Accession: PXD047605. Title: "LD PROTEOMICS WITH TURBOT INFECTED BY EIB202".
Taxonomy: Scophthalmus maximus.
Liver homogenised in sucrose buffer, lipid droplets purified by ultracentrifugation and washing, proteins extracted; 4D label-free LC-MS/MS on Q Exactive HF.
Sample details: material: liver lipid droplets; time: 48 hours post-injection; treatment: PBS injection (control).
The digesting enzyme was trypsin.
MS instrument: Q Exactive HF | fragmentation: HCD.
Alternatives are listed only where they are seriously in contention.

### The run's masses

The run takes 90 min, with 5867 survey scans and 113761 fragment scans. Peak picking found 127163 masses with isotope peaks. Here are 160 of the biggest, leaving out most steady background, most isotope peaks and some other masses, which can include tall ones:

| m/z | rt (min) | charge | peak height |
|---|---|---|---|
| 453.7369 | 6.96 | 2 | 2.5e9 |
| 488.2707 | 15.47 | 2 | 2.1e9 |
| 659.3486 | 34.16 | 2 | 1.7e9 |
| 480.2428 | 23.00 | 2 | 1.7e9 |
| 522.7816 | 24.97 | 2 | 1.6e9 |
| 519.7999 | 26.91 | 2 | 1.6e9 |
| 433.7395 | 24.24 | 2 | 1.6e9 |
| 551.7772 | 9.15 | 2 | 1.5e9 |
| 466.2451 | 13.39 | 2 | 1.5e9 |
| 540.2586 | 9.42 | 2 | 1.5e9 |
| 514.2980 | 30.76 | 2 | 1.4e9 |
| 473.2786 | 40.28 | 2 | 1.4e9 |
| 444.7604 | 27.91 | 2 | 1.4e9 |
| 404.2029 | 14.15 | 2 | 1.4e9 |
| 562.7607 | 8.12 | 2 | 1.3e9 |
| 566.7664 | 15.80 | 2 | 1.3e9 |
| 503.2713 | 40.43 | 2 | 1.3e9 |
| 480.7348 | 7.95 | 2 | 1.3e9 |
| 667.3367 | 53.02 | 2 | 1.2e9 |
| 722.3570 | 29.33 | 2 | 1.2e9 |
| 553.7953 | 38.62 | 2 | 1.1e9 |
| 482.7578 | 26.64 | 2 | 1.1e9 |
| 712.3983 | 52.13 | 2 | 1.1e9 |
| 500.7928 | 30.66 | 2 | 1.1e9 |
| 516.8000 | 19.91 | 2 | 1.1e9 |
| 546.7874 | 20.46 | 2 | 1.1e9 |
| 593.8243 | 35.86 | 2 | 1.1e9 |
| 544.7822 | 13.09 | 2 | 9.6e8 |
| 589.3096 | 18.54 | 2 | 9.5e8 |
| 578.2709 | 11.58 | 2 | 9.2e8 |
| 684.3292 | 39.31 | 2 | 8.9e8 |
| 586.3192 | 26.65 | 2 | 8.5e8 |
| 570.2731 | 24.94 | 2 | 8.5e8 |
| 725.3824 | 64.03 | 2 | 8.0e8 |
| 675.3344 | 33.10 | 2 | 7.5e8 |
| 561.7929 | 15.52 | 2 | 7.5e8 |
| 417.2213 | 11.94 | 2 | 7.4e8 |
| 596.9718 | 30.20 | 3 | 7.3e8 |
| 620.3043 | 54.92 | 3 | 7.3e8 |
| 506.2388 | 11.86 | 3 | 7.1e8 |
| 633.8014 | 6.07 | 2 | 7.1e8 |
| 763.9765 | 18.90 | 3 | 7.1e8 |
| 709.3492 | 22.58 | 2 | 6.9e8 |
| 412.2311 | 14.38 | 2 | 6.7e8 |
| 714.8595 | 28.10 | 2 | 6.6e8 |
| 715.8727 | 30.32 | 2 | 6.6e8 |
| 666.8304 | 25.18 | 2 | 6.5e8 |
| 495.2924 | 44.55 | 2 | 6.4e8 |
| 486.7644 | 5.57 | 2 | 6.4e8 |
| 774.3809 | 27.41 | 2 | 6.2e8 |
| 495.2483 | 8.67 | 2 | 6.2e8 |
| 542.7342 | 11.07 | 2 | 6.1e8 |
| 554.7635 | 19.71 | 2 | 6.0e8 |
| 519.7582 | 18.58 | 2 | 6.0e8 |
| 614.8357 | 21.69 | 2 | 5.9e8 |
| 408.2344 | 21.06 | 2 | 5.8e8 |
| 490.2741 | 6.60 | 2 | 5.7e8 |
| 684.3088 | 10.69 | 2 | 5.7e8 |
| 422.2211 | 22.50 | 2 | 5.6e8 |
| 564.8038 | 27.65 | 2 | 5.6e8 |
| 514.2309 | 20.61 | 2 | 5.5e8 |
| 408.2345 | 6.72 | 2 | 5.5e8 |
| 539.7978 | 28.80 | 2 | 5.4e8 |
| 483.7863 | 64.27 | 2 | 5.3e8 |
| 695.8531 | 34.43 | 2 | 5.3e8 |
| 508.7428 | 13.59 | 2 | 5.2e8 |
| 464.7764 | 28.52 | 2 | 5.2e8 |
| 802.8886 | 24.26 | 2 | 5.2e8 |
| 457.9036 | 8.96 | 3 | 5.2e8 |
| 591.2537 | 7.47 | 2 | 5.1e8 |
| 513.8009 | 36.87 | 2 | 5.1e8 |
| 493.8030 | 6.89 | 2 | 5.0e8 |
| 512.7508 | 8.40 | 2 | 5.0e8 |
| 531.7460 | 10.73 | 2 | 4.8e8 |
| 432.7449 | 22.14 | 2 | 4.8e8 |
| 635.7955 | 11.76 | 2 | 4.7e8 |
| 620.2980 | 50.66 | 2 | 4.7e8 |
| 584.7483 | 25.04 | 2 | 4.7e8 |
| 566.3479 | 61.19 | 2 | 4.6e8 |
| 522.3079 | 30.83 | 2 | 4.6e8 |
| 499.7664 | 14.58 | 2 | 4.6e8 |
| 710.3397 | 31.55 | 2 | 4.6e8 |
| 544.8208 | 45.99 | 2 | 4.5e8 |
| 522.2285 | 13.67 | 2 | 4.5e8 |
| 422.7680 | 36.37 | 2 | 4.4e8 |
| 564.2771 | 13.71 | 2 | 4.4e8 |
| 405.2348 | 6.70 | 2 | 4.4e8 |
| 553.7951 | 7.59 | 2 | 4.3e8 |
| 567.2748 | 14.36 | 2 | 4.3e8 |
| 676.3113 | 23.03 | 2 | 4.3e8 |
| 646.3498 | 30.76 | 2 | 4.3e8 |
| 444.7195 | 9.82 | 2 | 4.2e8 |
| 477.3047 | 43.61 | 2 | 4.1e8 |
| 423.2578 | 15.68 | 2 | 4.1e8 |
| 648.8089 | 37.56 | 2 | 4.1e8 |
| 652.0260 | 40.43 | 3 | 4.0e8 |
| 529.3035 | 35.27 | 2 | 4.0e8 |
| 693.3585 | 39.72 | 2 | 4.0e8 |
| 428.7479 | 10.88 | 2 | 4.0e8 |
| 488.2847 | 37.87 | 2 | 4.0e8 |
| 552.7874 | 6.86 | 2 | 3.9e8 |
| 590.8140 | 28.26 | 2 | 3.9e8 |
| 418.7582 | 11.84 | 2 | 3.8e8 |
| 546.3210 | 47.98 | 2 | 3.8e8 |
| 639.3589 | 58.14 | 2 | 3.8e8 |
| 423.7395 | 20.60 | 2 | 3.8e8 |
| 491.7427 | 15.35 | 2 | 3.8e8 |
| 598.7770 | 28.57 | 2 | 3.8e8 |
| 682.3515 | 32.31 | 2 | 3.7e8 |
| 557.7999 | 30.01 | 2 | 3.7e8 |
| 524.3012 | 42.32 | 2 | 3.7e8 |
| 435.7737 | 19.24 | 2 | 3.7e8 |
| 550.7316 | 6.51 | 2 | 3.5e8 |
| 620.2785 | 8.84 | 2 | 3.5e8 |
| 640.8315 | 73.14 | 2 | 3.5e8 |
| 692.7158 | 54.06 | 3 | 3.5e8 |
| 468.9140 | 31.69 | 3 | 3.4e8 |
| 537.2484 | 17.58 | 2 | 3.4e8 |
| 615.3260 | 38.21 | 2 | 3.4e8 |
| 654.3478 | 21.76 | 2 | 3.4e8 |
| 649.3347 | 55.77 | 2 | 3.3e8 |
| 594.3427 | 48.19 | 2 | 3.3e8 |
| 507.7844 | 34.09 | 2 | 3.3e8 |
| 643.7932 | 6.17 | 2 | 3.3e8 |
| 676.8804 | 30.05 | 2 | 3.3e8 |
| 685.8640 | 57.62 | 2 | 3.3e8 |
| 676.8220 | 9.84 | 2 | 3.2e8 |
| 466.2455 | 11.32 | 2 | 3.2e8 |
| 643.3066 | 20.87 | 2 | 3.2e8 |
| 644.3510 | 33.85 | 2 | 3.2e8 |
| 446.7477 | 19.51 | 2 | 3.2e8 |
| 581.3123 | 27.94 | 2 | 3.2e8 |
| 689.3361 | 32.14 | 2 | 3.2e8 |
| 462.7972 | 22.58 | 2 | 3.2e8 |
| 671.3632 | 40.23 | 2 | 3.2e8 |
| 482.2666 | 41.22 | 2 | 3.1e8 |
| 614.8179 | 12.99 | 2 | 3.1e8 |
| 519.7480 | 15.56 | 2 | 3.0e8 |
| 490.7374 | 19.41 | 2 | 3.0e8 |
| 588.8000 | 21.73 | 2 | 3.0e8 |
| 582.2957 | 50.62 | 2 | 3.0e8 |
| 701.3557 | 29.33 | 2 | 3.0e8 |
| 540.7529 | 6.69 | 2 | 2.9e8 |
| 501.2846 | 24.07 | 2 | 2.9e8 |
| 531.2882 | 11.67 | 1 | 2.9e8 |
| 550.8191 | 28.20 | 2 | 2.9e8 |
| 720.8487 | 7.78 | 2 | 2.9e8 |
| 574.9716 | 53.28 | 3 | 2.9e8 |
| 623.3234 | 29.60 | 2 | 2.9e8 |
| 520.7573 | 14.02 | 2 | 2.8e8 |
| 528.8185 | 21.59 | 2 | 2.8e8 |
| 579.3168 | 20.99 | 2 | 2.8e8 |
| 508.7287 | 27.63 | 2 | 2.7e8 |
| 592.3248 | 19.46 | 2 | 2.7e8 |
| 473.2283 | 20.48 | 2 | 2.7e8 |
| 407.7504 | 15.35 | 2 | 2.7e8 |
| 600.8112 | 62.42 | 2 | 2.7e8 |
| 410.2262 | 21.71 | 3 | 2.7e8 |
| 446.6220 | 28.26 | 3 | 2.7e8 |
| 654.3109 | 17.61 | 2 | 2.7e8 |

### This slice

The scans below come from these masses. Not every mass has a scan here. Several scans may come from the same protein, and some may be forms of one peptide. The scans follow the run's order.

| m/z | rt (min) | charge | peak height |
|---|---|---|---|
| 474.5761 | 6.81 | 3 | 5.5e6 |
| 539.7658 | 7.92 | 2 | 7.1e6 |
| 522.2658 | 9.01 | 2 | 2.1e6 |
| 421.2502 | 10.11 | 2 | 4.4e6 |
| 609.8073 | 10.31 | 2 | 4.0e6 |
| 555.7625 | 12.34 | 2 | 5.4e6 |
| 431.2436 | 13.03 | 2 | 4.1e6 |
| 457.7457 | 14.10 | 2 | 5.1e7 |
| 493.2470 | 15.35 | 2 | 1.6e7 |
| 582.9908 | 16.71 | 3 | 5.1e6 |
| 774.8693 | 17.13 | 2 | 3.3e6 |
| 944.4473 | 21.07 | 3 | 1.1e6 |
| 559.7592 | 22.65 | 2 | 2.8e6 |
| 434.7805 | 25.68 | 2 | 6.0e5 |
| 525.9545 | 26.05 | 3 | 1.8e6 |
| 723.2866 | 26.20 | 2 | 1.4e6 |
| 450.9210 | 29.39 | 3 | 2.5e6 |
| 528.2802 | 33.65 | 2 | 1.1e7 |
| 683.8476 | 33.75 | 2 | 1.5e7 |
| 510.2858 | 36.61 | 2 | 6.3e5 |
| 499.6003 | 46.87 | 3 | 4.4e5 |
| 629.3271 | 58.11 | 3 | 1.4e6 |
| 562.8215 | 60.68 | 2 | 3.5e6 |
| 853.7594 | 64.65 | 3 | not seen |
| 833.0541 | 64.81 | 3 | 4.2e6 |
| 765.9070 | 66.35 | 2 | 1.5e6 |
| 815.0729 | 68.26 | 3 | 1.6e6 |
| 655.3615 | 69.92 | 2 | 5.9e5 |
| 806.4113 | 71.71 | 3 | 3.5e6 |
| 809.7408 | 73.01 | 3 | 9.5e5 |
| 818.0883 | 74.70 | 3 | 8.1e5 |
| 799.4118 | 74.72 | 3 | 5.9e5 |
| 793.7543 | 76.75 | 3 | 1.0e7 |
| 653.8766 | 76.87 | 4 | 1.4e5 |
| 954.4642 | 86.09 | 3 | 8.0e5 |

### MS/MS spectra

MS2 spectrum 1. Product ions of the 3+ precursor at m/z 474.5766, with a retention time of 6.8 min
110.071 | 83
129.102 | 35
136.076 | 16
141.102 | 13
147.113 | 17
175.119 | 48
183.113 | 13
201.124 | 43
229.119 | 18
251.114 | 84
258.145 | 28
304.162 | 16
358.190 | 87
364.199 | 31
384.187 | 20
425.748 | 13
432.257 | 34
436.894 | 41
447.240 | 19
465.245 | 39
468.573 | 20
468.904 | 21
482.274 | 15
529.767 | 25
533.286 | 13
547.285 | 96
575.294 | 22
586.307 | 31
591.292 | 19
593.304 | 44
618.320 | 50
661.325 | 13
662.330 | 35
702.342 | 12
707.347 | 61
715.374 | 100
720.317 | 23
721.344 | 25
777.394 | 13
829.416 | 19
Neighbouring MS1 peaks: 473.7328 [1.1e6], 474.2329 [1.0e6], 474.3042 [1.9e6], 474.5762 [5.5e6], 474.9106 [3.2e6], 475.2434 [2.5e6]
Ions assigned: y6 (715.374), y4 (547.285), y6^2 (358.190), b2 (251.114), immonium H (110.071), b6 (707.347), y5 (618.320), y1 (175.119), b5 (593.304), y11^3 (436.894), b4 (465.245), y3 (432.257), y10^2 (586.307), b3 (364.199), internal KE (258.145), y9^2 (529.767), b5-18 (575.294), prec-17^3 (468.904), prec-18^3 (468.573), b4-18 (447.240), y7 (829.416), y2 (304.162)
Best match: (ac)-AHLTQNPADKER
Est. probability: 99%
Alternatives: none found

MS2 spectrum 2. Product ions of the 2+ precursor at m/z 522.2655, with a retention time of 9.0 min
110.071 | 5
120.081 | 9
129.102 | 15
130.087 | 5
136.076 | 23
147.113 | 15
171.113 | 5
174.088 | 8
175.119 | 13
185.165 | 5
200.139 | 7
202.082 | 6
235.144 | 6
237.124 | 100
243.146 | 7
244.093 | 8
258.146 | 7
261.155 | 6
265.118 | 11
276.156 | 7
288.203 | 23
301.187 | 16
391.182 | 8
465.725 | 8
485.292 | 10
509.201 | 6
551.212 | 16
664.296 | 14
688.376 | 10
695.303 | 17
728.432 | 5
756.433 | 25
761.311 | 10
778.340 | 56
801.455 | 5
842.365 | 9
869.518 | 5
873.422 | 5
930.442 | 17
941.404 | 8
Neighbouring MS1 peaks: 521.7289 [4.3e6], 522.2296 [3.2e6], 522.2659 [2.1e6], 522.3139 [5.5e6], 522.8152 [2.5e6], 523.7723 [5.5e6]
Ions assigned: y8 (930.442), y1-18 (129.102), y1 (147.113), immonium F (120.081), y8^2 (465.725), y2-18 (243.146), y2 (261.155), y1-17 (130.087), b2 (171.113), y7 (873.422), immonium H (110.071)
Best match: LGNDFHVNK
Est. probability: 90%
Alternatives: none found

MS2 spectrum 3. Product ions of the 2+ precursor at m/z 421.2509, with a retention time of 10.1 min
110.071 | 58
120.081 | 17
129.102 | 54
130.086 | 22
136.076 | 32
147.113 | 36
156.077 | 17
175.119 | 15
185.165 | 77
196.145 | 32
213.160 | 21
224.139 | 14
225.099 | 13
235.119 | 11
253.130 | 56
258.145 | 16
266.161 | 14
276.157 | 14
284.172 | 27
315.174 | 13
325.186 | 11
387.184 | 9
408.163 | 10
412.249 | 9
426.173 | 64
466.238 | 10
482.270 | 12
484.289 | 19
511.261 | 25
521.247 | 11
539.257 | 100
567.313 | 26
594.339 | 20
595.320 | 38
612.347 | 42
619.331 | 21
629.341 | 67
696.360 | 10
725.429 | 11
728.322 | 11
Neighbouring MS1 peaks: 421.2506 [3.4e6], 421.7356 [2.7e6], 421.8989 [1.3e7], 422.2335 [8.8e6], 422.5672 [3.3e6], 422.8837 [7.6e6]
Ions assigned: nothing assigned
Best match: no peptide assigned
Part of the spectrum fits: HSSNLIQSLHK (3+, m/z 421.90): y1 (147.113), b2 (225.099), y2 (284.172), b4 (426.173), y4 (484.289), b5 (539.257), y5 (612.347), y6 (725.429)

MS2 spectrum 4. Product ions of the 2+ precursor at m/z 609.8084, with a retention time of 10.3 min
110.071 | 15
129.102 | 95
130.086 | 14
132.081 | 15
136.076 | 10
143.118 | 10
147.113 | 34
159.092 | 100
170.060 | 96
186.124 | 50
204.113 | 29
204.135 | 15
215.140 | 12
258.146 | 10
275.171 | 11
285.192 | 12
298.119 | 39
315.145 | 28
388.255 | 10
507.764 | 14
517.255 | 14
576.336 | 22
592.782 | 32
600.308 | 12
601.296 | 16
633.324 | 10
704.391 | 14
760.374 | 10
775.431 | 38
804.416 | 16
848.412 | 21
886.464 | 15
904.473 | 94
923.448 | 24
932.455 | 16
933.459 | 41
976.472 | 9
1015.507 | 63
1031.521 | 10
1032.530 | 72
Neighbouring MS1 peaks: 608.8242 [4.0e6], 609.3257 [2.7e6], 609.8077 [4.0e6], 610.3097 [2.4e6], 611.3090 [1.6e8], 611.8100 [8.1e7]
Ions assigned: immonium W (159.092), y1-18 (129.102), y8 (904.473), y9 (1032.530), y9-17 (1015.507), b2-17 (298.119), y7 (775.431), y1 (147.113), b2 (315.145), y5 (576.336), prec-17^2 (601.296), y8-18 (886.464), y6 (704.391), y1-17 (130.086), y9-18^2 (507.764), internal TL (215.140), y2 (275.171), y3 (388.255), y2-17 (258.146)
Best match: WQEAQSTLQK
Est. probability: 99%
Alternatives: none found

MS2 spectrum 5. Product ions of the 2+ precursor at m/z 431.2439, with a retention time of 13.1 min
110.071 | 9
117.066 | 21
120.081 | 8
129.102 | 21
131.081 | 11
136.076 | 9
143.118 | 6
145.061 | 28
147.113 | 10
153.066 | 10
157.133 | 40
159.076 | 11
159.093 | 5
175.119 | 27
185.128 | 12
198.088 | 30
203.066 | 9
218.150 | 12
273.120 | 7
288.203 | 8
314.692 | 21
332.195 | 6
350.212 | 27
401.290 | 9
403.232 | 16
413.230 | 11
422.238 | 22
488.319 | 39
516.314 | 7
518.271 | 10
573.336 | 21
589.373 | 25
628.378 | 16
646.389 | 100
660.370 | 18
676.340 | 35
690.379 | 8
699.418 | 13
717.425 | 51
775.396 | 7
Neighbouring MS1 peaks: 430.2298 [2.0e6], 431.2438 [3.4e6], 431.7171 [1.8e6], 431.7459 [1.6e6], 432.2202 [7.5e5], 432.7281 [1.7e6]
Ions assigned: y6 (646.389), y7 (717.425), y4 (488.319), b3-18 (198.088), b2 (145.061), y7-18^2 (350.212), y1 (175.119), prec-18^2 (422.238), y6-18^2 (314.692), a2 (117.066), y6-18 (628.378), y7-18 (699.418), internal SA (159.076), internal SA-28 (131.081), y3 (401.290), y2 (288.203), b4 (273.120)
Best match: GSAGTSLLR
Est. probability: 99%
Alternatives: none found

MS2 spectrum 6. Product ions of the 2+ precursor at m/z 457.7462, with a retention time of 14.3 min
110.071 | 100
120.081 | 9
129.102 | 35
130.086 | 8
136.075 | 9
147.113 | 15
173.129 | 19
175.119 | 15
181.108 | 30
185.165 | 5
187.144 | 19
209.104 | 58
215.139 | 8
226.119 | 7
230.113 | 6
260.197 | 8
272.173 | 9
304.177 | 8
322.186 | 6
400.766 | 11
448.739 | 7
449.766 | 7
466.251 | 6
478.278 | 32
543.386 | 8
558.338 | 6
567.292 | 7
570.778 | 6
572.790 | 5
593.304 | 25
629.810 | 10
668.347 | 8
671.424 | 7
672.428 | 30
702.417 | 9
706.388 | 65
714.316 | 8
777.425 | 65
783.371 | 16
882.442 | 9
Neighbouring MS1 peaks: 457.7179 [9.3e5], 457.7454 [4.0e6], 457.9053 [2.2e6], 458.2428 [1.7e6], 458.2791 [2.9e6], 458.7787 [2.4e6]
Ions assigned: immonium H (110.071), y7 (777.425), y6 (706.388), b2 (209.104), y4 (478.278), a2 (181.108), b6 (593.304), y1 (175.119), immonium F (120.081), b3-18 (304.177), prec-18^2 (448.739), b3 (322.186)
Best match: HAIDGVFR
Est. probability: 99%
Alternatives: none found
Apparently also in the isolation window: LTQFVDTTGHPR (3+, m/z 457.91): b2 (215.139), y2 (272.173), y4 (466.251), y6 (668.347), y7 (783.371), y8 (882.442)

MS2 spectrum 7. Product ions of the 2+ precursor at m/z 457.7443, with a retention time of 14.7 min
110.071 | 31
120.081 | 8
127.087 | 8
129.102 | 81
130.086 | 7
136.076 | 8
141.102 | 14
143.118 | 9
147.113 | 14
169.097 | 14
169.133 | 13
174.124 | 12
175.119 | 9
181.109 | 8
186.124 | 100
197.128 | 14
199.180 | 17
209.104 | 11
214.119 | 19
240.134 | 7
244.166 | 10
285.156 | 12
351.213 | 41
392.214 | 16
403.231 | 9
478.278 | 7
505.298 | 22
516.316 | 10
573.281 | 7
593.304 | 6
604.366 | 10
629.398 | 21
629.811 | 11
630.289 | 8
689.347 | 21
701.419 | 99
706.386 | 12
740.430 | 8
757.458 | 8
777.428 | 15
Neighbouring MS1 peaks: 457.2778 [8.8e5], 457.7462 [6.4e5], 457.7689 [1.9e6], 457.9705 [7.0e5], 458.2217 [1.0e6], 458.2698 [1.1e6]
The same precursor as scan 6 and at about the same time. Shared peaks include scan 6's b2, b6, y1, y4, y6 and y7.
Ions assigned: immonium H (110.071), y7 (777.428), y6 (706.386), b2 (209.104), y1 (175.119), immonium F (120.081), a2 (181.109), y4 (478.278), b6 (593.304)
Best match: HAIDGVFR
Est. probability: 90%
Alternatives: none found
Apparently also in the isolation window: NVPVITGSK (2+, m/z 457.77): y1 (147.113), b2 (214.119), y4 (392.214), y5 (505.298), y6 (604.366), y7 (701.419)

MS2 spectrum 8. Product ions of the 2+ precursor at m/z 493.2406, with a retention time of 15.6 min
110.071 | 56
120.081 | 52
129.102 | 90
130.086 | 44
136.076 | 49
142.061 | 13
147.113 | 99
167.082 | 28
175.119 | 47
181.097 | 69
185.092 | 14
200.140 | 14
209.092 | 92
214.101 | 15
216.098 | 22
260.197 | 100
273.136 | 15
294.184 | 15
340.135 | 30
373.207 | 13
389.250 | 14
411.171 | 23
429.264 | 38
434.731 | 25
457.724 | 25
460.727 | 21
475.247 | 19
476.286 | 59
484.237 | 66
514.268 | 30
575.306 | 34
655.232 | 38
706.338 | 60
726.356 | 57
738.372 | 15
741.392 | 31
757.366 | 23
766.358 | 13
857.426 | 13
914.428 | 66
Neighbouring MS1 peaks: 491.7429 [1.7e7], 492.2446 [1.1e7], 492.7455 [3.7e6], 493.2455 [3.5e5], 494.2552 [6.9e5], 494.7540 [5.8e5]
Ions assigned: prec-18^2 (484.237), y4 (476.286), immonium Y (136.076), y1 (175.119), y3 (389.250), y7 (857.426)
Best match: QMSYSLTR
Est. probability: 75%
Alternatives: none found

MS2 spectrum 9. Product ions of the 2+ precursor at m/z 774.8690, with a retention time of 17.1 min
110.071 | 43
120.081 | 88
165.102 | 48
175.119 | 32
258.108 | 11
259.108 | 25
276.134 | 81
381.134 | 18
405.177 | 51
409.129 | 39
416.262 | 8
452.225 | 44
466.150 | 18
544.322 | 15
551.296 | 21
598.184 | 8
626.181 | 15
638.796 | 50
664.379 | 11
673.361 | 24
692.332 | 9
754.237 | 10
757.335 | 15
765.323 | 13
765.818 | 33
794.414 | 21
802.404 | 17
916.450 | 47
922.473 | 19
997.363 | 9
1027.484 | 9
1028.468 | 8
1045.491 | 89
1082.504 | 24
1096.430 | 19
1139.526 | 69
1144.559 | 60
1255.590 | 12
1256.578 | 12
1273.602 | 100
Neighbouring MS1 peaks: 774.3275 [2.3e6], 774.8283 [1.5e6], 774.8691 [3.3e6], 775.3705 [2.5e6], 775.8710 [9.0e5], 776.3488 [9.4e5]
Ions assigned: y10 (1273.602), y8 (1045.491), immonium F (120.081), b2 (276.134), y9 (1144.559), b3 (405.177), y7 (916.450), y1 (175.119), b2-17 (259.108), y5 (673.361), y6 (802.404), y4 (544.322), y10-17 (1256.578), y10-18 (1255.590), internal QE (258.108), y11-18^2 (692.332), y8-18 (1027.484), y8-17 (1028.468), y3 (416.262)
Best match: FQEVENEEQQLR
Est. probability: 99%
Alternatives: none found

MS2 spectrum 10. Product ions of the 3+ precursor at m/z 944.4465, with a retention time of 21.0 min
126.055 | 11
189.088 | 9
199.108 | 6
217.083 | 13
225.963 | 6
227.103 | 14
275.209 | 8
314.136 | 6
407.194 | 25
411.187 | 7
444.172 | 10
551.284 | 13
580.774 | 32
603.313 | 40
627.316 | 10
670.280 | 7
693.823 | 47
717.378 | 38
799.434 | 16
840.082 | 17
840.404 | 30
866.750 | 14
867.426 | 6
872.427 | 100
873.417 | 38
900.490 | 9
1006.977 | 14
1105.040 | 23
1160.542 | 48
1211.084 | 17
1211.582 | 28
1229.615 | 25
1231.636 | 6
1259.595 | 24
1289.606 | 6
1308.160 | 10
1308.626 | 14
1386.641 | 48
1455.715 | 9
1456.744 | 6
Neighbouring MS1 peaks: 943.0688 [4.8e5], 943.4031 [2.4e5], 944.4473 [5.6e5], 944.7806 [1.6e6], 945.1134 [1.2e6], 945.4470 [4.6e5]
Ions assigned: y25^3 (872.427), y11 (1160.542), y13 (1386.641), y13^2 (693.823), internal PPPDPV (603.313), y6 (717.378), y11^2 (580.774), y23^2 13C (1211.582), internal PPPD (407.194), y24^2 (1259.595), y21^2 (1105.040), y23^2 (1211.084), internal EP (227.103), y19^2 (1006.977), b2 (217.083), internal PSSGD (444.172), internal PVTNSQ (627.316), a2 (189.088), y2 (275.209), b4 (411.187), b3 (314.136), internal EP-28 (199.108), y12 (1289.606)
Best match: SEPPPDPVPVTNSQPEPSSGDPETDKK
Est. probability: 90%
Alternatives: none found

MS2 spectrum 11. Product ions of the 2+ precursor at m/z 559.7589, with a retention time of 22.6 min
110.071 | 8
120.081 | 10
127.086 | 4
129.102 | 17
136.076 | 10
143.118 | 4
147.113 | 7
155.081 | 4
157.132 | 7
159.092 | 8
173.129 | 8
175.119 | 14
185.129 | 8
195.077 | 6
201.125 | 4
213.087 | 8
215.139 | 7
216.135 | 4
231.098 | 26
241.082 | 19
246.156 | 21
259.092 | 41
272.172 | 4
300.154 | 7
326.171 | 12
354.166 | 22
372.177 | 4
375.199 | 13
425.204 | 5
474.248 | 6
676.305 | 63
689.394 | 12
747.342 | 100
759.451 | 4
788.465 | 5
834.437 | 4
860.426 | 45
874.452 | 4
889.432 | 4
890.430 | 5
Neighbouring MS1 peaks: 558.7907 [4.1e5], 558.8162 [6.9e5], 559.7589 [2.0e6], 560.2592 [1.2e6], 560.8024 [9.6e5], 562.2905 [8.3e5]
Ions assigned: y6 (747.342), y5 (676.305), y7 (860.426), b2 (259.092), a2 (231.098), b3-18 (354.166), y2 (246.156), b2-18 (241.082), y1 (175.119), y3 (375.199), internal IA (185.129), immonium W (159.092), internal IA-28 (157.132), internal IAD (300.154), b4-18 (425.204), b3 (372.177)
Best match: EEIADWEAR
Est. probability: 99%
Alternatives: none found

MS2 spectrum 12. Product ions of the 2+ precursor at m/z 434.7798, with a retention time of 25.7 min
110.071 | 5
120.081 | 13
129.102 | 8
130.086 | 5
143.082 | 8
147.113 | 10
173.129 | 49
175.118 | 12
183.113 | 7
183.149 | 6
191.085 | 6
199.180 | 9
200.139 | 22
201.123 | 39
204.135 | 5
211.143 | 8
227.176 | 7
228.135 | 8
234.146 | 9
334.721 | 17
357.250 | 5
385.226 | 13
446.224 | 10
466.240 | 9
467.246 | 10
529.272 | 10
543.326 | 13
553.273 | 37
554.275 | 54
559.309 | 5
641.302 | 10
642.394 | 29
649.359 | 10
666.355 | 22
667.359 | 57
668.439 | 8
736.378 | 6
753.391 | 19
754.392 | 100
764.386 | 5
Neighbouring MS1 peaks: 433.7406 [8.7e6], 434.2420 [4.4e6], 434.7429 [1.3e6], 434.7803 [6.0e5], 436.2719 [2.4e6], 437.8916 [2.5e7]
Ions assigned: a2 (173.129), b2 (201.123), y6^2 (334.721), y1 (147.113), y6 (668.439), y1-18 (129.102), b2-18 (183.113), y3 (357.250), y1-17 (130.086)
Best match: VTPLTPLK
Est. probability: 25%
Alternatives: LSTLPPIK (5%)
The fragments do not clearly separate these candidates.

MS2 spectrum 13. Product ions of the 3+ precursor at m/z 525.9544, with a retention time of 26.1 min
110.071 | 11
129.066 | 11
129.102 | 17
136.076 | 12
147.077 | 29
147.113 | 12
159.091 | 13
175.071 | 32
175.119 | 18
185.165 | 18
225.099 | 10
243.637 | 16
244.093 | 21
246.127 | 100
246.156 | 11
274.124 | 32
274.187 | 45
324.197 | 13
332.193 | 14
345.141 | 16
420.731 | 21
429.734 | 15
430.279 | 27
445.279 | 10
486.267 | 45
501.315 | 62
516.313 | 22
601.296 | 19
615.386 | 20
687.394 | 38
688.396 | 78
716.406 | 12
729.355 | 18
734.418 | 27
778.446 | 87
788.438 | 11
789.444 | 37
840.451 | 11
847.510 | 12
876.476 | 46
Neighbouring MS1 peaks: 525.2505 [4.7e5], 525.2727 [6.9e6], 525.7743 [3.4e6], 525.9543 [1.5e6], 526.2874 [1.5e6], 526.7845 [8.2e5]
Ions assigned: y4 (486.267), y2 (274.187), b7 (734.418), y5 (601.296), y6 (729.355), y1 (175.119), a2 (185.165), y4^2 (243.637), b7-18 (716.406), b8 (847.510), immonium H (110.071)
Best match: IVSHPSLLQDPDVR
Est. probability: 90%
Alternatives: none found
Apparently also in the isolation window: SSSTWAALAR (2+, m/z 525.27): b2 (175.071), y2 (246.156), y4 (430.279), y5 (501.315), y6 (687.394), y7 (788.438)

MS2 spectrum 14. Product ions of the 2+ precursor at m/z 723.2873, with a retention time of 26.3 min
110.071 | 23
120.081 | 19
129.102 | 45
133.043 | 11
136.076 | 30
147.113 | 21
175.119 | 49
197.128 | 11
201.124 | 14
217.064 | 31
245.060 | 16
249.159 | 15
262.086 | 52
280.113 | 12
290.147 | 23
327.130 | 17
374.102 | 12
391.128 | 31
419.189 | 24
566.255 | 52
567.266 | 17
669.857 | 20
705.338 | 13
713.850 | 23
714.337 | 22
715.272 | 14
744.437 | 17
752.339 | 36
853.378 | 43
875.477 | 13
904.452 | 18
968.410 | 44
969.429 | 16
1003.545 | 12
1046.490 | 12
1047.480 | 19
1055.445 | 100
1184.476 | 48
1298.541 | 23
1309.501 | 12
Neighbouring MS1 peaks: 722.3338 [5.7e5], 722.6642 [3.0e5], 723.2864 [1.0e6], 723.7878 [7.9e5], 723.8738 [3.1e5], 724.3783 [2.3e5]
Ions assigned: y8 (1055.445), b2 (262.086), y4 (566.255), y1 (175.119), y9 (1184.476), y7 (968.410), y6 (853.378), y5 (752.339), b3 (391.128), y3 (419.189), y2 (290.147), y10 (1298.541), immonium F (120.081), b3-64 (327.130), b2-17 (245.060), b3-17 (374.102)
Best match: M(ox)NESDTWFEDR
Est. probability: 99%
Alternatives: none found

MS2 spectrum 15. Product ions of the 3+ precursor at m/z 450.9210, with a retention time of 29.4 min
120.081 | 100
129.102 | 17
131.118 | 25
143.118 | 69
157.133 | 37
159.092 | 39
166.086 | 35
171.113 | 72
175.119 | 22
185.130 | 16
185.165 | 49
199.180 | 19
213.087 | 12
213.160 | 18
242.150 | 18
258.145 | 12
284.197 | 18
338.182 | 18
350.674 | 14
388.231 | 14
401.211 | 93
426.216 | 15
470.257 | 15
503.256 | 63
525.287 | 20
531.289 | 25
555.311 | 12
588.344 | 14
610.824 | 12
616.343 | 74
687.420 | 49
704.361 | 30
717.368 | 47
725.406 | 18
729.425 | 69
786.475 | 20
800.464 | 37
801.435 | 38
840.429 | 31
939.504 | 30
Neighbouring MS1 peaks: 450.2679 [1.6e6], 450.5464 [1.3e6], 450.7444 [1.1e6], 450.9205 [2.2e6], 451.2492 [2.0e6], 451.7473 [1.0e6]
Ions assigned: y7 (840.429), y8 (939.504), y1 (175.119), y4 (525.287), y6 (725.406), b2 (242.150), y3 (426.216), y8^2 (470.257), y11-17^2 (610.824), y10^2 (555.311)
Best match: LQAVVDSLVNHR
Est. probability: 90%
Alternatives: none found
Apparently also in the isolation window: VALLDVNR (2+, m/z 450.27): b2 (171.113), b3 (284.197), y3 (388.231), y4 (503.256), y5 (616.343), y6 (729.425), y7 (800.464)

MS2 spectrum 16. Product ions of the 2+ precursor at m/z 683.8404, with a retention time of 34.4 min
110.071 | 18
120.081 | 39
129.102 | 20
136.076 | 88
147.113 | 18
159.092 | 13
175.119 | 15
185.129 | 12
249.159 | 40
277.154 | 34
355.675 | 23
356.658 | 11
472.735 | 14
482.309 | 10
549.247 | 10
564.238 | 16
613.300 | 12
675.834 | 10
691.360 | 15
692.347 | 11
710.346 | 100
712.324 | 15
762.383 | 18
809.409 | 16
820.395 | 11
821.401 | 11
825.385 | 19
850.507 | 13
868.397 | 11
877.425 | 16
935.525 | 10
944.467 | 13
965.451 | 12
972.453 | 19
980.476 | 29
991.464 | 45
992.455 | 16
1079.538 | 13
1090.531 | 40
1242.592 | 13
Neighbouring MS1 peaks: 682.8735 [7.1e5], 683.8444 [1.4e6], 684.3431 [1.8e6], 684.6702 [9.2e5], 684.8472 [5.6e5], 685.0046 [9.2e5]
Ions assigned: immonium Y (136.076), y9 (991.464), y10 (1090.531), a2 (249.159), b2 (277.154), y7 (762.383), y8 (877.425), y1 (175.119), y6 (691.360)
Best match: YLVNDAC(cam)VLSGR
Est. probability: 99%
Alternatives: none found

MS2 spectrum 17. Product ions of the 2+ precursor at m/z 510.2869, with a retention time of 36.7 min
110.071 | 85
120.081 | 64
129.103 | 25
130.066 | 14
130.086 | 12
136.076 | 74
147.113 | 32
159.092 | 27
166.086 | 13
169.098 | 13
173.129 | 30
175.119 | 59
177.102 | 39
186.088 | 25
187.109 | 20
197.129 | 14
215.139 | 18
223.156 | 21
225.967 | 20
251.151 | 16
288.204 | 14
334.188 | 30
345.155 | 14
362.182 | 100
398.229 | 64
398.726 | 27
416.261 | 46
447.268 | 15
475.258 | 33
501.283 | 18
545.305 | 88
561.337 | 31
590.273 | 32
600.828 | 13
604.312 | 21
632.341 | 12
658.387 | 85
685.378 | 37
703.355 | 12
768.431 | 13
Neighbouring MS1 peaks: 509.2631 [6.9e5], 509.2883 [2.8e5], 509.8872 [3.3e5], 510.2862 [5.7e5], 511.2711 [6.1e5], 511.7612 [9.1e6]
Ions assigned: b3 (362.182), y5 (545.305), immonium H (110.071), y6 (658.387), y7^2 (398.229), y1 (175.119), y4 (416.261), a3 (334.188), internal LH-28 (223.156), b5 (604.312), prec-18^2 (501.283), internal LH (251.151), a2 (197.129), b3-17 (345.155), y2 (288.204)
Best match: (pyro)-QLHLEGALR
Est. probability: 99%
Alternatives: none found

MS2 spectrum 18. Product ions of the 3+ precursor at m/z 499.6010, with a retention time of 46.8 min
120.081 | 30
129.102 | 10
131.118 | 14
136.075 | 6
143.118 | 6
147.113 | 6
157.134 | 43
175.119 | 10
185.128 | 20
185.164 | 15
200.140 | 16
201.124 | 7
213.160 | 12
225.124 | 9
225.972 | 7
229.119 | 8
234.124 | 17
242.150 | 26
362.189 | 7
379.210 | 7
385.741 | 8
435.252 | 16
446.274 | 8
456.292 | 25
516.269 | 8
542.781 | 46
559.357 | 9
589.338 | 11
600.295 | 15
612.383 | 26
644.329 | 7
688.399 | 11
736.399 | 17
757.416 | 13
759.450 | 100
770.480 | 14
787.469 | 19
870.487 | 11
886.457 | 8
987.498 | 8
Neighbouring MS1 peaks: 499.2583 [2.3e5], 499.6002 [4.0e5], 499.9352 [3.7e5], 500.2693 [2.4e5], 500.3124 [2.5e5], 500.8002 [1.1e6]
Ions assigned: y9^2 (542.781), a2 (157.134), immonium F (120.081), b2 (185.128), y10^2 (600.295), y6 (757.416), y1 (175.119), y4 (516.269), y8 (987.498), y7 (886.457), y3 (379.210), y5 (644.329)
Best match: ALLDPTELQHGFR
Est. probability: 99%
Alternatives: none found

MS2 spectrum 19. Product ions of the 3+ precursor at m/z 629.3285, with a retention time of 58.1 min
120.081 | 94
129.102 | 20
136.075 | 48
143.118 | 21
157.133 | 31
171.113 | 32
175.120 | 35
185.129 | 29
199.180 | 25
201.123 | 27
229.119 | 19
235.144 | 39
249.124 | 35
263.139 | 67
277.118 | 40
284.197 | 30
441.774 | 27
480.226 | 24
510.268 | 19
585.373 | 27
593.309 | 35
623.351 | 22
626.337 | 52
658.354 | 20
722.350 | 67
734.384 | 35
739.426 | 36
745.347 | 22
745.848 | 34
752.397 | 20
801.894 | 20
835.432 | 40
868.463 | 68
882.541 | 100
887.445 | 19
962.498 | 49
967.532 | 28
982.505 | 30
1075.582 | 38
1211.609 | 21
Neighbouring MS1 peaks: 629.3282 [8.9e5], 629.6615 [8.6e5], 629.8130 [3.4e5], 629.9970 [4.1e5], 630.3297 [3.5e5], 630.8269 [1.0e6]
Ions assigned: y7 (868.463), y5 (626.337), immonium Y (136.075), y6 (739.426), y1 (175.120), y12^2 13C (745.848), b2 (171.113), b3 (284.197), y8 (967.532), y12^2 (745.347), y10 (1211.609), a2 (143.118), y13^2 (801.894)
Best match: LGLLDYDEVELSNLHR
Est. probability: 99%
Alternatives: none found
Apparently also in the isolation window: EFFLELTM(ox)GR (2+, m/z 629.81): b2 (277.118), y4 (480.226), y5 (593.309), y6 (722.350), y7 (835.432), y8 (982.505)

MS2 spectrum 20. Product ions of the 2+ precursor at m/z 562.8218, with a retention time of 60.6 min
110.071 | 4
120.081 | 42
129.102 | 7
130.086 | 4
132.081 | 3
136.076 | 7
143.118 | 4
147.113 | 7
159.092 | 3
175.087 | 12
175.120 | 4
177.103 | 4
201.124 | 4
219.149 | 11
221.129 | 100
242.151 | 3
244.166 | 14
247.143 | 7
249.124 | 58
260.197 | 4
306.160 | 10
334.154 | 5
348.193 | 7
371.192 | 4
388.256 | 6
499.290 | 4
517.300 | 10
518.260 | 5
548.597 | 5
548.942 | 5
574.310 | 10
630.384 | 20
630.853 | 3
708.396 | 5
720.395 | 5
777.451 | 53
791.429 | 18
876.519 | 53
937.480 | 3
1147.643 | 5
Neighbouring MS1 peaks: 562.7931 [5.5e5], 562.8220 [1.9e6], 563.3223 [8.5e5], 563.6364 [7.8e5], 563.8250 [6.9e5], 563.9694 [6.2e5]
Ions assigned: a2 (221.129), b2 (249.124), y7 (876.519), y6 (777.451), immonium F (120.081), y5 (630.384), internal FV-28 (219.149), y4 (517.300), b3 (348.193), y1-18 (129.102), y1 (147.113), internal FV (247.143), y3 (388.256), internal FLEQ (518.260), y2 (260.197), internal LEQ (371.192), y1-17 (130.086), y4-18 (499.290), internal QL (242.151)
Best match: TFVFLEQLK
Est. probability: 99%
Alternatives: none found

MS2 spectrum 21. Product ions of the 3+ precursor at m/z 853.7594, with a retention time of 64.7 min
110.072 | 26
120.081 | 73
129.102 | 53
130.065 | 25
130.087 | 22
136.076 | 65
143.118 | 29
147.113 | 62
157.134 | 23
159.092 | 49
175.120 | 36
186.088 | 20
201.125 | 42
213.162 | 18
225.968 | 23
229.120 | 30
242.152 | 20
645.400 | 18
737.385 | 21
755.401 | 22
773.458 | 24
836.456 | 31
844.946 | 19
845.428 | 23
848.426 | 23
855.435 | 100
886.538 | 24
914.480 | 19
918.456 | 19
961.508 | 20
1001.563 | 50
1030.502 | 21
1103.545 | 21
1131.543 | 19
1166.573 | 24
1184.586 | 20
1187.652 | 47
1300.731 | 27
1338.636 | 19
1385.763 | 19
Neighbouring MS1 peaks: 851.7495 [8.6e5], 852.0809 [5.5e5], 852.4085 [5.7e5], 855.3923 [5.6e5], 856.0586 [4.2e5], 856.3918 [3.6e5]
Ions assigned: y1 (147.113), y1-18 (129.102), y9 (1001.563), immonium W (159.092), y10 (1187.652), y11 (1300.731), y7 (773.458), y8 (886.538), y1-17 (130.087), y6 (645.400)
Best match: SQDSTQGEANLQLWDLQSGQLIK
Est. probability: 90%
Alternatives: none found

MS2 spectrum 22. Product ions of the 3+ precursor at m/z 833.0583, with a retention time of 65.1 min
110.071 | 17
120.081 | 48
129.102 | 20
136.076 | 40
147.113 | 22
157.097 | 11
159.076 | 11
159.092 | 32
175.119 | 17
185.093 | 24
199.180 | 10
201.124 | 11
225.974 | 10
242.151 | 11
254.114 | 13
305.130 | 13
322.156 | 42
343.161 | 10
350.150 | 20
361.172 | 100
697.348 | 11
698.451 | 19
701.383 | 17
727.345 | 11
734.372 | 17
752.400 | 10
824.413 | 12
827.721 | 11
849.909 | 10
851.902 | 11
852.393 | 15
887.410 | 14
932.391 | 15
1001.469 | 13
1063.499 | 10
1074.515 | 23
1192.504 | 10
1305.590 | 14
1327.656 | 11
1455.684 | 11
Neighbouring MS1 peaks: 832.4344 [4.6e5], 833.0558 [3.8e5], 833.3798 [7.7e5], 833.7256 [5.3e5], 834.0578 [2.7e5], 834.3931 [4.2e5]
Ions assigned: immonium F (120.081), a2 (322.156), immonium Y (136.076), immonium W (159.092), y20^2 (1074.515), y1 (147.113), b2 (350.150), y1-18 (129.102), y6 (698.451), immonium H (110.071), y16^2 (887.410), y11 (1327.656), y15^2 (851.902), y13 (1455.684), internal AS (159.076), internal GLA (242.151)
Best match: WYFGGLASC(cam)GAAC(cam)C(cam)THPLDLIK
Est. probability: 90%
Alternatives: none found

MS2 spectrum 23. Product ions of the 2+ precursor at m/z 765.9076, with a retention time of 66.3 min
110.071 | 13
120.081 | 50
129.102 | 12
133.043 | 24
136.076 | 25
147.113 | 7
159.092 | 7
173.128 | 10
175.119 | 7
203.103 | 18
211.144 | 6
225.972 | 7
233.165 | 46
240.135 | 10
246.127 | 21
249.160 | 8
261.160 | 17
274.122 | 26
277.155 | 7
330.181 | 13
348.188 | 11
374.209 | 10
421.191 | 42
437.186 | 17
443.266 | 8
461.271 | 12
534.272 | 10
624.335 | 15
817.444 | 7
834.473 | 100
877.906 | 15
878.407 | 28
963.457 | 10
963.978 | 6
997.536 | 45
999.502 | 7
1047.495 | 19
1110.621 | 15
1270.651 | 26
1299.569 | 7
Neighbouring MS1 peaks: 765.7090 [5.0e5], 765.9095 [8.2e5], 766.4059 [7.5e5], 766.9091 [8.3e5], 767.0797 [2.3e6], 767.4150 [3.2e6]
Ions assigned: y7 (834.473), immonium F (120.081), a2 (233.165), y8 (997.536), b3 (421.191), y10 (1270.651), internal IC(cam) (274.122), immonium Y (136.076), immonium C(cam) (133.043), internal IC(cam)-28 (246.127), b2 (261.160), internal C(cam)LY (437.186), y5 (624.335), y9 (1110.621), y3-18 (330.181), y1-18 (129.102), y4 (461.271), y3 (348.188), b4 (534.272), internal LYP (374.209), internal LY-28 (249.160), y4-18 (443.266), y7-17 (817.444), y1 (147.113), internal LY (277.155), internal PI (211.144)
Best match: FIC(cam)LYPIYINSK
Est. probability: 99%
Alternatives: none found

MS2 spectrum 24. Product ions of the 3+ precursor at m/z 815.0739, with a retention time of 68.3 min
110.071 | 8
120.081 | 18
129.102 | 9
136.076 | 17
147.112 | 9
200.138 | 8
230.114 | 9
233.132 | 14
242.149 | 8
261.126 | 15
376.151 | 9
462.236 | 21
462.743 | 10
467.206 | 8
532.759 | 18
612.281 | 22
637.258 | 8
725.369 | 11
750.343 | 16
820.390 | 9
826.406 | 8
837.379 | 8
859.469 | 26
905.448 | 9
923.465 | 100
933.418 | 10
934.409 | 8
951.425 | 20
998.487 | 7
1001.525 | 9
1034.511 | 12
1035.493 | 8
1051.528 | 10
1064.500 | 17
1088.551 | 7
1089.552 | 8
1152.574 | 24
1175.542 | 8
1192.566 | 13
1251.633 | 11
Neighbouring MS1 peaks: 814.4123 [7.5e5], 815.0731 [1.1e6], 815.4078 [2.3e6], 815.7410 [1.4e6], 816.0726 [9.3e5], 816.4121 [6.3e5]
Ions assigned: y8 (923.465), y8-64 (859.469), y10 (1152.574), y5 (612.281), y8^2 (462.236), b9 (951.425), immonium F (120.081), b10 (1064.500), b7 (750.343), b2 (261.126), a2 (233.132), b11 (1192.566), y19^2 (1034.511), y11 (1251.633), y6 (725.369), b9-18 (933.418), y9 (1051.528), y8-18 (905.448), internal TQ (230.114), y1-18 (129.102), y1 (147.112), b3 (376.151), y7 (826.406), b11-17 (1175.542), internal LQ (242.149), b8 (837.379), b9-17 (934.409), b6 (637.258)
Best match: M(ox)LDFGGLSNLQVTQPTIGM(ox)NFK
Est. probability: 99%
Alternatives: none found

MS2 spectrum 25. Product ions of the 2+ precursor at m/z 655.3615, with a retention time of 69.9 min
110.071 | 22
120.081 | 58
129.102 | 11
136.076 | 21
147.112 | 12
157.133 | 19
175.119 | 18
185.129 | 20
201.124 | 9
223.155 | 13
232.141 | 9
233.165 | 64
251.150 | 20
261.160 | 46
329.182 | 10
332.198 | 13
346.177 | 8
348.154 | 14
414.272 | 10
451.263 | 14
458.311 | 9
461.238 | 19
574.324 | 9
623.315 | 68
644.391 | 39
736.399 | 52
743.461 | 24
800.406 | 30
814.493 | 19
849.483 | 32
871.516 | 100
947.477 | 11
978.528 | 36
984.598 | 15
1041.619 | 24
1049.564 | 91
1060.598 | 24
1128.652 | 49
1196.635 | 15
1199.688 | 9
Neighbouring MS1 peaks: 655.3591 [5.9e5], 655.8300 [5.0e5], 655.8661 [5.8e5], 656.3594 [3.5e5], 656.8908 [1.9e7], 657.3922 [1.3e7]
Ions assigned: y9 (1049.564), y5 (623.315), a2 (233.165), immonium F (120.081), y6 (736.399), b2 (261.160), y8 (978.528), y7 (849.483), immonium Y (136.076), b4 (461.238), y1 (175.119), y10 (1196.635), y3 (451.263), internal FAE (348.154), b3 (332.198), b5 (574.324)
Best match: IFAELLGDYIR
Est. probability: 99%
Alternatives: none found

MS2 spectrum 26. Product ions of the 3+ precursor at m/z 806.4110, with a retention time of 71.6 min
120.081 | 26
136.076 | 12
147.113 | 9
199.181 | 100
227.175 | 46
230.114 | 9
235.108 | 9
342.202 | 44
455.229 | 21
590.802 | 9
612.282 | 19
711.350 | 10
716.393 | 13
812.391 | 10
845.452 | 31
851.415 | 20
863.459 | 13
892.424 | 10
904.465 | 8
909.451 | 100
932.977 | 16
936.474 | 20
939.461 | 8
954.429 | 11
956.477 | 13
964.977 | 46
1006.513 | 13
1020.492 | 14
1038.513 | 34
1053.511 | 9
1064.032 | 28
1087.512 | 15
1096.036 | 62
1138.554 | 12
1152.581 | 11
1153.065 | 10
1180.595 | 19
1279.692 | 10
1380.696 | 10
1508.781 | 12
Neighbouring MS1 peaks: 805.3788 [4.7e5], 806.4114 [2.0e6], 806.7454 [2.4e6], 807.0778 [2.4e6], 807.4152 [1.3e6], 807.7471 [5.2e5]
Ions assigned: nothing assigned
Best match: no confident match

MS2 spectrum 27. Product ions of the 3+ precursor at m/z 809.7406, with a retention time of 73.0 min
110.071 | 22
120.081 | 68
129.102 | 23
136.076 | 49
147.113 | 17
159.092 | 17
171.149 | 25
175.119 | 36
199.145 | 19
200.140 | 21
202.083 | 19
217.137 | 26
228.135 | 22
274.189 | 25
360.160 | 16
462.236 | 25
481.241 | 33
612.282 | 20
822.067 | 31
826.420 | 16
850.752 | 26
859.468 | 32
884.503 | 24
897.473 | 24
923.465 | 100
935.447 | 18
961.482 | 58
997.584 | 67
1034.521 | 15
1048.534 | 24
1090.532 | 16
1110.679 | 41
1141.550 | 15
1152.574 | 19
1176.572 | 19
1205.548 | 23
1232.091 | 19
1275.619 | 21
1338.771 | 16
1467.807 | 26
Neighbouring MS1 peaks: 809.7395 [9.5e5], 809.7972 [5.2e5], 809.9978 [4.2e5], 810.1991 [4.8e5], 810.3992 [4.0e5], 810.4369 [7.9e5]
Against scan 24, the neutral mass is about 16.00 Da lighter. Recurring here: that scan's y1, y5, y7, y8, y8^2, y10 and y19^2. Shifted by that mass: that scan's b3 to 360.160, b11 to 1176.572.
Ions assigned: y8 (923.465), immonium F (120.081), y8-64 (859.468), a2 (217.137), y8^2 (462.236), y1-18 (129.102), internal GGL (228.135), y5 (612.282), b11 (1176.572), y10 (1152.574), y1 (147.113), b3 (360.160), y7 (826.420), y19^2 (1034.521)
Best match: MLDFGGLSNLQVTQPTIGM(ox)NFK
Est. probability: 90%
Alternatives: none found

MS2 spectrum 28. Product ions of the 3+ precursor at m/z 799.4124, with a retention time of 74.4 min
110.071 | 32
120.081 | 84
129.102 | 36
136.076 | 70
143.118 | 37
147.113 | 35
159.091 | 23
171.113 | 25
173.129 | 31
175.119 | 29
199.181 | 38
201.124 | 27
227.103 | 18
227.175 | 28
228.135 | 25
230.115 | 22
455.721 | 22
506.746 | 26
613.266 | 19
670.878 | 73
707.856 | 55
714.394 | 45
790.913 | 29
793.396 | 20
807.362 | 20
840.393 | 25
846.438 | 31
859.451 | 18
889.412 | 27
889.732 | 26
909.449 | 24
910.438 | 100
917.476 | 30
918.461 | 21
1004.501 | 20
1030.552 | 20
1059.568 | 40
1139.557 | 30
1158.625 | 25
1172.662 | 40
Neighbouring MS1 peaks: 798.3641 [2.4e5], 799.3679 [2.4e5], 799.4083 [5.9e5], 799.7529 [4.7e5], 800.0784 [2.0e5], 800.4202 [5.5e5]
Ions assigned: y8 (910.438), immonium F (120.081), a2 (199.181), y1-18 (129.102), y1 (147.113), y8-64 (846.438), y10 (1139.557), b9 (917.476), b2 (227.175), b11 (1158.625), internal GGL (228.135), y8^2 (455.721), b10 (1030.552), prec-18^3 (793.396), y5 (613.266)
Best match: LLDFGGLSNLQVTQPTVGM(ox)N(deam)FK
Est. probability: 85%
Alternatives: none found

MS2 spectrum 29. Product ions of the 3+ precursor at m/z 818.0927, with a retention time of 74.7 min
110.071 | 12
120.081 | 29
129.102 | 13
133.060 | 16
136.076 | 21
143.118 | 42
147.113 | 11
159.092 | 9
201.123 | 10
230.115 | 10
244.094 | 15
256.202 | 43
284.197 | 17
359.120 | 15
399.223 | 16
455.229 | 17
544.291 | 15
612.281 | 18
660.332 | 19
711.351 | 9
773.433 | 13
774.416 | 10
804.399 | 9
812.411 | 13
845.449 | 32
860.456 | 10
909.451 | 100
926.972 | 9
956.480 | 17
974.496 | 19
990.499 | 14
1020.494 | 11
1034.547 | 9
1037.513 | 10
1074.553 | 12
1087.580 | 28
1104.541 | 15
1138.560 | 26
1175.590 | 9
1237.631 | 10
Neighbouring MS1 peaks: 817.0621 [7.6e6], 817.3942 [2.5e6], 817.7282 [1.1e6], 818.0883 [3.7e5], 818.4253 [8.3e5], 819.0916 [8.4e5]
Ions assigned: y8 (909.451), a2 (256.202), a1 (143.118), y8-64 (845.449), immonium F (120.081), b10 (1087.580), y10 (1138.560), b6 (660.332), b9 (974.496), y5 (612.281), b9-18 (956.480), y8^2 (455.229), b2 (284.197), b3 (399.223), y1-18 (129.102), y10-64 (1074.553), y1 (147.113), y9-17 (1020.494), internal TQ (230.115), b8 (860.456), y9 (1037.513), internal LS (201.123), y11 (1237.631), y6 (711.351)
Best match: (cam)-LLDFGGLSNLQVTQPTVGM(ox)NFK
Est. probability: 75%
Alternatives: none found

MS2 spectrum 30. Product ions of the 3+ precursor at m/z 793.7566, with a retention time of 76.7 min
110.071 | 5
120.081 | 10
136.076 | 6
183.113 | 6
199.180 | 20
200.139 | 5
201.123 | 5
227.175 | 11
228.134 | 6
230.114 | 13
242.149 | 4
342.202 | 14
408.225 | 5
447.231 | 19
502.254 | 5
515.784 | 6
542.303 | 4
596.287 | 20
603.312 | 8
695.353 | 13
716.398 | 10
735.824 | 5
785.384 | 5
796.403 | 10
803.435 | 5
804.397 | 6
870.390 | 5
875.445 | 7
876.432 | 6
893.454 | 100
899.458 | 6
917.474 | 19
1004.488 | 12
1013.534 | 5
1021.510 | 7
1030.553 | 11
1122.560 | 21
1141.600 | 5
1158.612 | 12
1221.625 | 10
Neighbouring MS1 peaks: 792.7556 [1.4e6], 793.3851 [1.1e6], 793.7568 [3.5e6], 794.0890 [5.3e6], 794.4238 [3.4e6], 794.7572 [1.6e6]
Compared with scan 28, the neutral mass is about 16.97 Da lighter. Shared peaks include that scan's b2, b9, b10 and b11. Shifted by that mass, divided by the ion's charge: scan 28's y5 to 596.287, y8 to 893.454, y8^2 to 447.231.
Ions assigned: y8 (893.454), y10 (1122.560), a2 (199.180), y5 (596.287), y8^2 (447.231), b9 (917.474), b3 (342.202), y6 (695.353), internal TQ (230.114), y9-17 (1004.488), b11 (1158.612), b2 (227.175), b10 (1030.553), b7 (716.398), y7 (796.403), immonium F (120.081), y11 (1221.625), b6 (603.312), y8-18 (875.445), y9 (1021.510), internal NL (228.134), b9-18 (899.458), y8-17 (876.432), internal LS-18 (183.113), y3 (408.225), b11-17 (1141.600), y9-18^2 (502.254), internal LS (201.123), b8 (803.435), internal NL-28 (200.139), b10-17 (1013.534), internal LQ (242.149)
Best match: LLDFGGLSNLQVTQPTVGMNFK
Est. probability: 90%
Alternatives: none found

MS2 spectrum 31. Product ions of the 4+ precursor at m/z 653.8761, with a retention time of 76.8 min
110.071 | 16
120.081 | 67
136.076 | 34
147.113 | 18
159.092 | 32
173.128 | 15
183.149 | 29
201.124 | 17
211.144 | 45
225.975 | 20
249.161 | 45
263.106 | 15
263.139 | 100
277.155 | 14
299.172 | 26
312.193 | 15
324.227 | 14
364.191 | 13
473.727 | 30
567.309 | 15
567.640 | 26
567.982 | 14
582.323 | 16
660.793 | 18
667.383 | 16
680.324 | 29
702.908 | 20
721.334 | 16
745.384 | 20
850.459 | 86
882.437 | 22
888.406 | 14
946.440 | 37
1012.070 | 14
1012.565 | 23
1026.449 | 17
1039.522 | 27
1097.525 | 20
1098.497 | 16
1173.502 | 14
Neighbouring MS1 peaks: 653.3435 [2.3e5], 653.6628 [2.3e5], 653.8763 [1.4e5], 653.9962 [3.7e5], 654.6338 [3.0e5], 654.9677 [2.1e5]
Ions assigned: y15^2 (850.459), a2 (249.161), immonium Y (136.076), y9 (1039.522), y15^3 13C (567.640), b18^2 (1012.565), y13^2 (745.384), immonium H (110.071), internal PIT (312.193), y15^3 (567.309), b2 (277.155), internal ILP (324.227), y18^2 (1012.070), b3 (364.191)
Best match: YISILPIIPITVHLSPHEAIETR
Est. probability: 80%
Alternatives: none found

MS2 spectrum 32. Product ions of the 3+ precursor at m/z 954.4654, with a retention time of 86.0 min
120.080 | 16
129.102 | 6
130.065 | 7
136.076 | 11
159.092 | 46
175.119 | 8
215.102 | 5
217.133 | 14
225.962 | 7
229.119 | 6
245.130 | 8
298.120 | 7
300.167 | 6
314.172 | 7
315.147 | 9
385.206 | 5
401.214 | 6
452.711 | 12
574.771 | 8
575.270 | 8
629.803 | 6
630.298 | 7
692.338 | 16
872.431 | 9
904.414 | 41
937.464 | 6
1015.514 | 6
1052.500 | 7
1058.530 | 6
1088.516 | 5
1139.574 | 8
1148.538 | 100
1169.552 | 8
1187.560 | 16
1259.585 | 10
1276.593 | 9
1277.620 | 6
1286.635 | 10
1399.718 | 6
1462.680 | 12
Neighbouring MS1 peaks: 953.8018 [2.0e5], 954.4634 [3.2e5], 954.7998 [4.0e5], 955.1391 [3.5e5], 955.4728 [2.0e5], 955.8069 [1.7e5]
Ions assigned: y10 (1148.538), immonium W (159.092), y8 (904.414), y6 (692.338), b11 (1187.560), immonium F (120.080), internal PF-28 (217.133), y12 (1462.680), y8^2 (452.711), b12 (1286.635), y11-17 (1259.585), y11 (1276.593), internal WQ (315.147), b9 (872.431), y10^2 13C (575.270), internal PF (245.130), y1 (175.119), y10^2 (574.771), b11-18 (1169.552), b3 (314.172), y3 (401.214), b13 (1399.718), internal EV (229.119), y11-18^2 (629.803), b10 (1058.530), b4 (385.206), b2 (215.102)
Best match: VDVATGSELWEVLWQPFPDGSFPER
Est. probability: 99%
Alternatives: none found

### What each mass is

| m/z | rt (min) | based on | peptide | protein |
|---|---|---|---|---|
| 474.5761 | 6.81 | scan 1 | (ac)-AHLTQNPADKER | srp19 |
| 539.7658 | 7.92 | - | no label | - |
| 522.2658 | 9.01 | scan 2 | LGNDFHVNK | Small ribosomal subunit protein eS17 (A0A6A4TA74) |
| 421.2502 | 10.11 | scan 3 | no label | - |
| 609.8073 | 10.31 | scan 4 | WQEAQSTLQK | Small ribosomal subunit protein eS17 (A0A6A4TA74) |
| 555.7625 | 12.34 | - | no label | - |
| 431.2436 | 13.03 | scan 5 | GSAGTSLLR | eif2a |
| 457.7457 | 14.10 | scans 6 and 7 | HAIDGVFR | Mitochondrial dicarboxylate carrier (A0A2U9BQX0) |
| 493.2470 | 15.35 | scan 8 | QMSYSLTR (uncertain) | Mitochondrial dicarboxylate carrier (A0A2U9BQX0), if the peptide is right |
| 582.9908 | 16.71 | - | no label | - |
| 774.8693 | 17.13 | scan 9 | FQEVENEEQQLR | Small ribosomal subunit protein eS17 (A0A6A4TA74) |
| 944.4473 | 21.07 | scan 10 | SEPPPDPVPVTNSQPEPSSGDPETDKK | eif2a |
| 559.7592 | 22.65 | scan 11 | EEIADWEAR | Small ribosomal subunit protein eS17 (A0A6A4TA74) |
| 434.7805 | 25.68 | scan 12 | VTPLTPLK (only a guess) | MOCS3, if the peptide is right |
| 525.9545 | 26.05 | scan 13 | IVSHPSLLQDPDVR | Small ribosomal subunit protein eS17 (A0A6A4TA74) |
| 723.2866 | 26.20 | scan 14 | M(ox)NESDTWFEDR | Small ribosomal subunit protein eS17 (A0A6A4TA74) |
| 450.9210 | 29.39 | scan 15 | LQAVVDSLVNHR | Small ribosomal subunit protein eS17 (A0A6A4TA74) |
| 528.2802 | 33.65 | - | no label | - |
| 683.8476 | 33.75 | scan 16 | YLVNDAC(cam)VLSGR | MOCS3 |
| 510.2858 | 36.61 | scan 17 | (pyro)-QLHLEGALR | Putative pleckstrin-likey domain-containing family G member 5 (A0A2U9C0J3) |
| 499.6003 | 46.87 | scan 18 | ALLDPTELQHGFR | Putative pleckstrin-likey domain-containing family G member 5 (A0A2U9C0J3) |
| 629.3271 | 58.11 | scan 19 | LGLLDYDEVELSNLHR | MOCS3 |
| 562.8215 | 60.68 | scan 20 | TFVFLEQLK | Mitochondrial dicarboxylate carrier (A0A2U9BQX0) |
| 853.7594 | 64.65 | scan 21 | SQDSTQGEANLQLWDLQSGQLIK | eif2a |
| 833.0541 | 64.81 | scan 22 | WYFGGLASC(cam)GAAC(cam)C(cam)THPLDLIK | Mitochondrial dicarboxylate carrier (A0A2U9BQX0) |
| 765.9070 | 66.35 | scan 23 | FIC(cam)LYPIYINSK | srp19 |
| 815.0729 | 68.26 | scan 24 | M(ox)LDFGGLSNLQVTQPTIGM(ox)NFK | Small ribosomal subunit protein eS17 (A0A6A4TA74) |
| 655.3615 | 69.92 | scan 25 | IFAELLGDYIR | Small ribosomal subunit protein eS17 (A0A6A4TA74) |
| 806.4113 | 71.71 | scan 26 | no label | - |
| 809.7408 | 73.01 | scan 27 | MLDFGGLSNLQVTQPTIGM(ox)NFK | Small ribosomal subunit protein eS17 (A0A6A4TA74) |
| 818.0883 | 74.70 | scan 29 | (cam)-LLDFGGLSNLQVTQPTVGM(ox)NFK (uncertain) | a variant or close relative of Small ribosomal subunit protein eS17 (A0A6A4TA74), if the peptide is right |
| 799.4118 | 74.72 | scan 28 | LLDFGGLSNLQVTQPTVGM(ox)N(deam)FK | a variant or close relative of Small ribosomal subunit protein eS17 (A0A6A4TA74) |
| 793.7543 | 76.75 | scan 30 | LLDFGGLSNLQVTQPTVGMNFK | a variant or close relative of Small ribosomal subunit protein eS17 (A0A6A4TA74) |
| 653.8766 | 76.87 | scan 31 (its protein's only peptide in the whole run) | YISILPIIPITVHLSPHEAIETR (uncertain) | Sterol regulatory element-binding protein cleavage-activating protein (A0A6A4SLV8), if the peptide is right (rests on one peptide) |
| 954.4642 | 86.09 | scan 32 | VDVATGSELWEVLWQPFPDGSFPER | eif2a |

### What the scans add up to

- Scans 1 and 23: 2 peptides of Signal recognition particle 19 kDa protein (srp19, A0A2U9BUG4). These scans cover residues 2-25 of its 141 residues.
- Scans 2, 4, 9, 11, 13, 14, 15, 24, 25, 27, 28 and 30: 10 peptides of Small ribosomal subunit protein eS17 (F2P81_004240, A0A6A4TA74) or of its close relatives. Scan 29 may belong here too.
- Scans 5, 10, 21 and 32: 4 peptides of Eukaryotic translation initiation factor 2A (eif2a, A0A8D2ZW50). These scans cover residues 12-20, 74-96, 375-399 and 479-505 of its 554 residues.
- Scans 6, 7, 20 and 22: 3 peptides of Mitochondrial dicarboxylate carrier (SMAX5B_007278, A0A2U9BQX0). These scans cover residues 124-145, 257-264 and 384-392 of its 401 residues. Scan 8 may belong here too.
- Scans 16 and 19: 2 peptides of Adenylyltransferase and sulfurtransferase MOCS3 (MOCS3, A0A2U9CPV9). These scans cover residues 109-124 and 194-205 of its 466 residues. Scan 12 may belong here too.
- Scans 17 and 18: 2 peptides of Putative pleckstrin-likey domain-containing family G member 5 (SMAX5B_014487, A0A2U9C0J3). These scans cover residues 624-636 and 794-802 of its 1207 residues.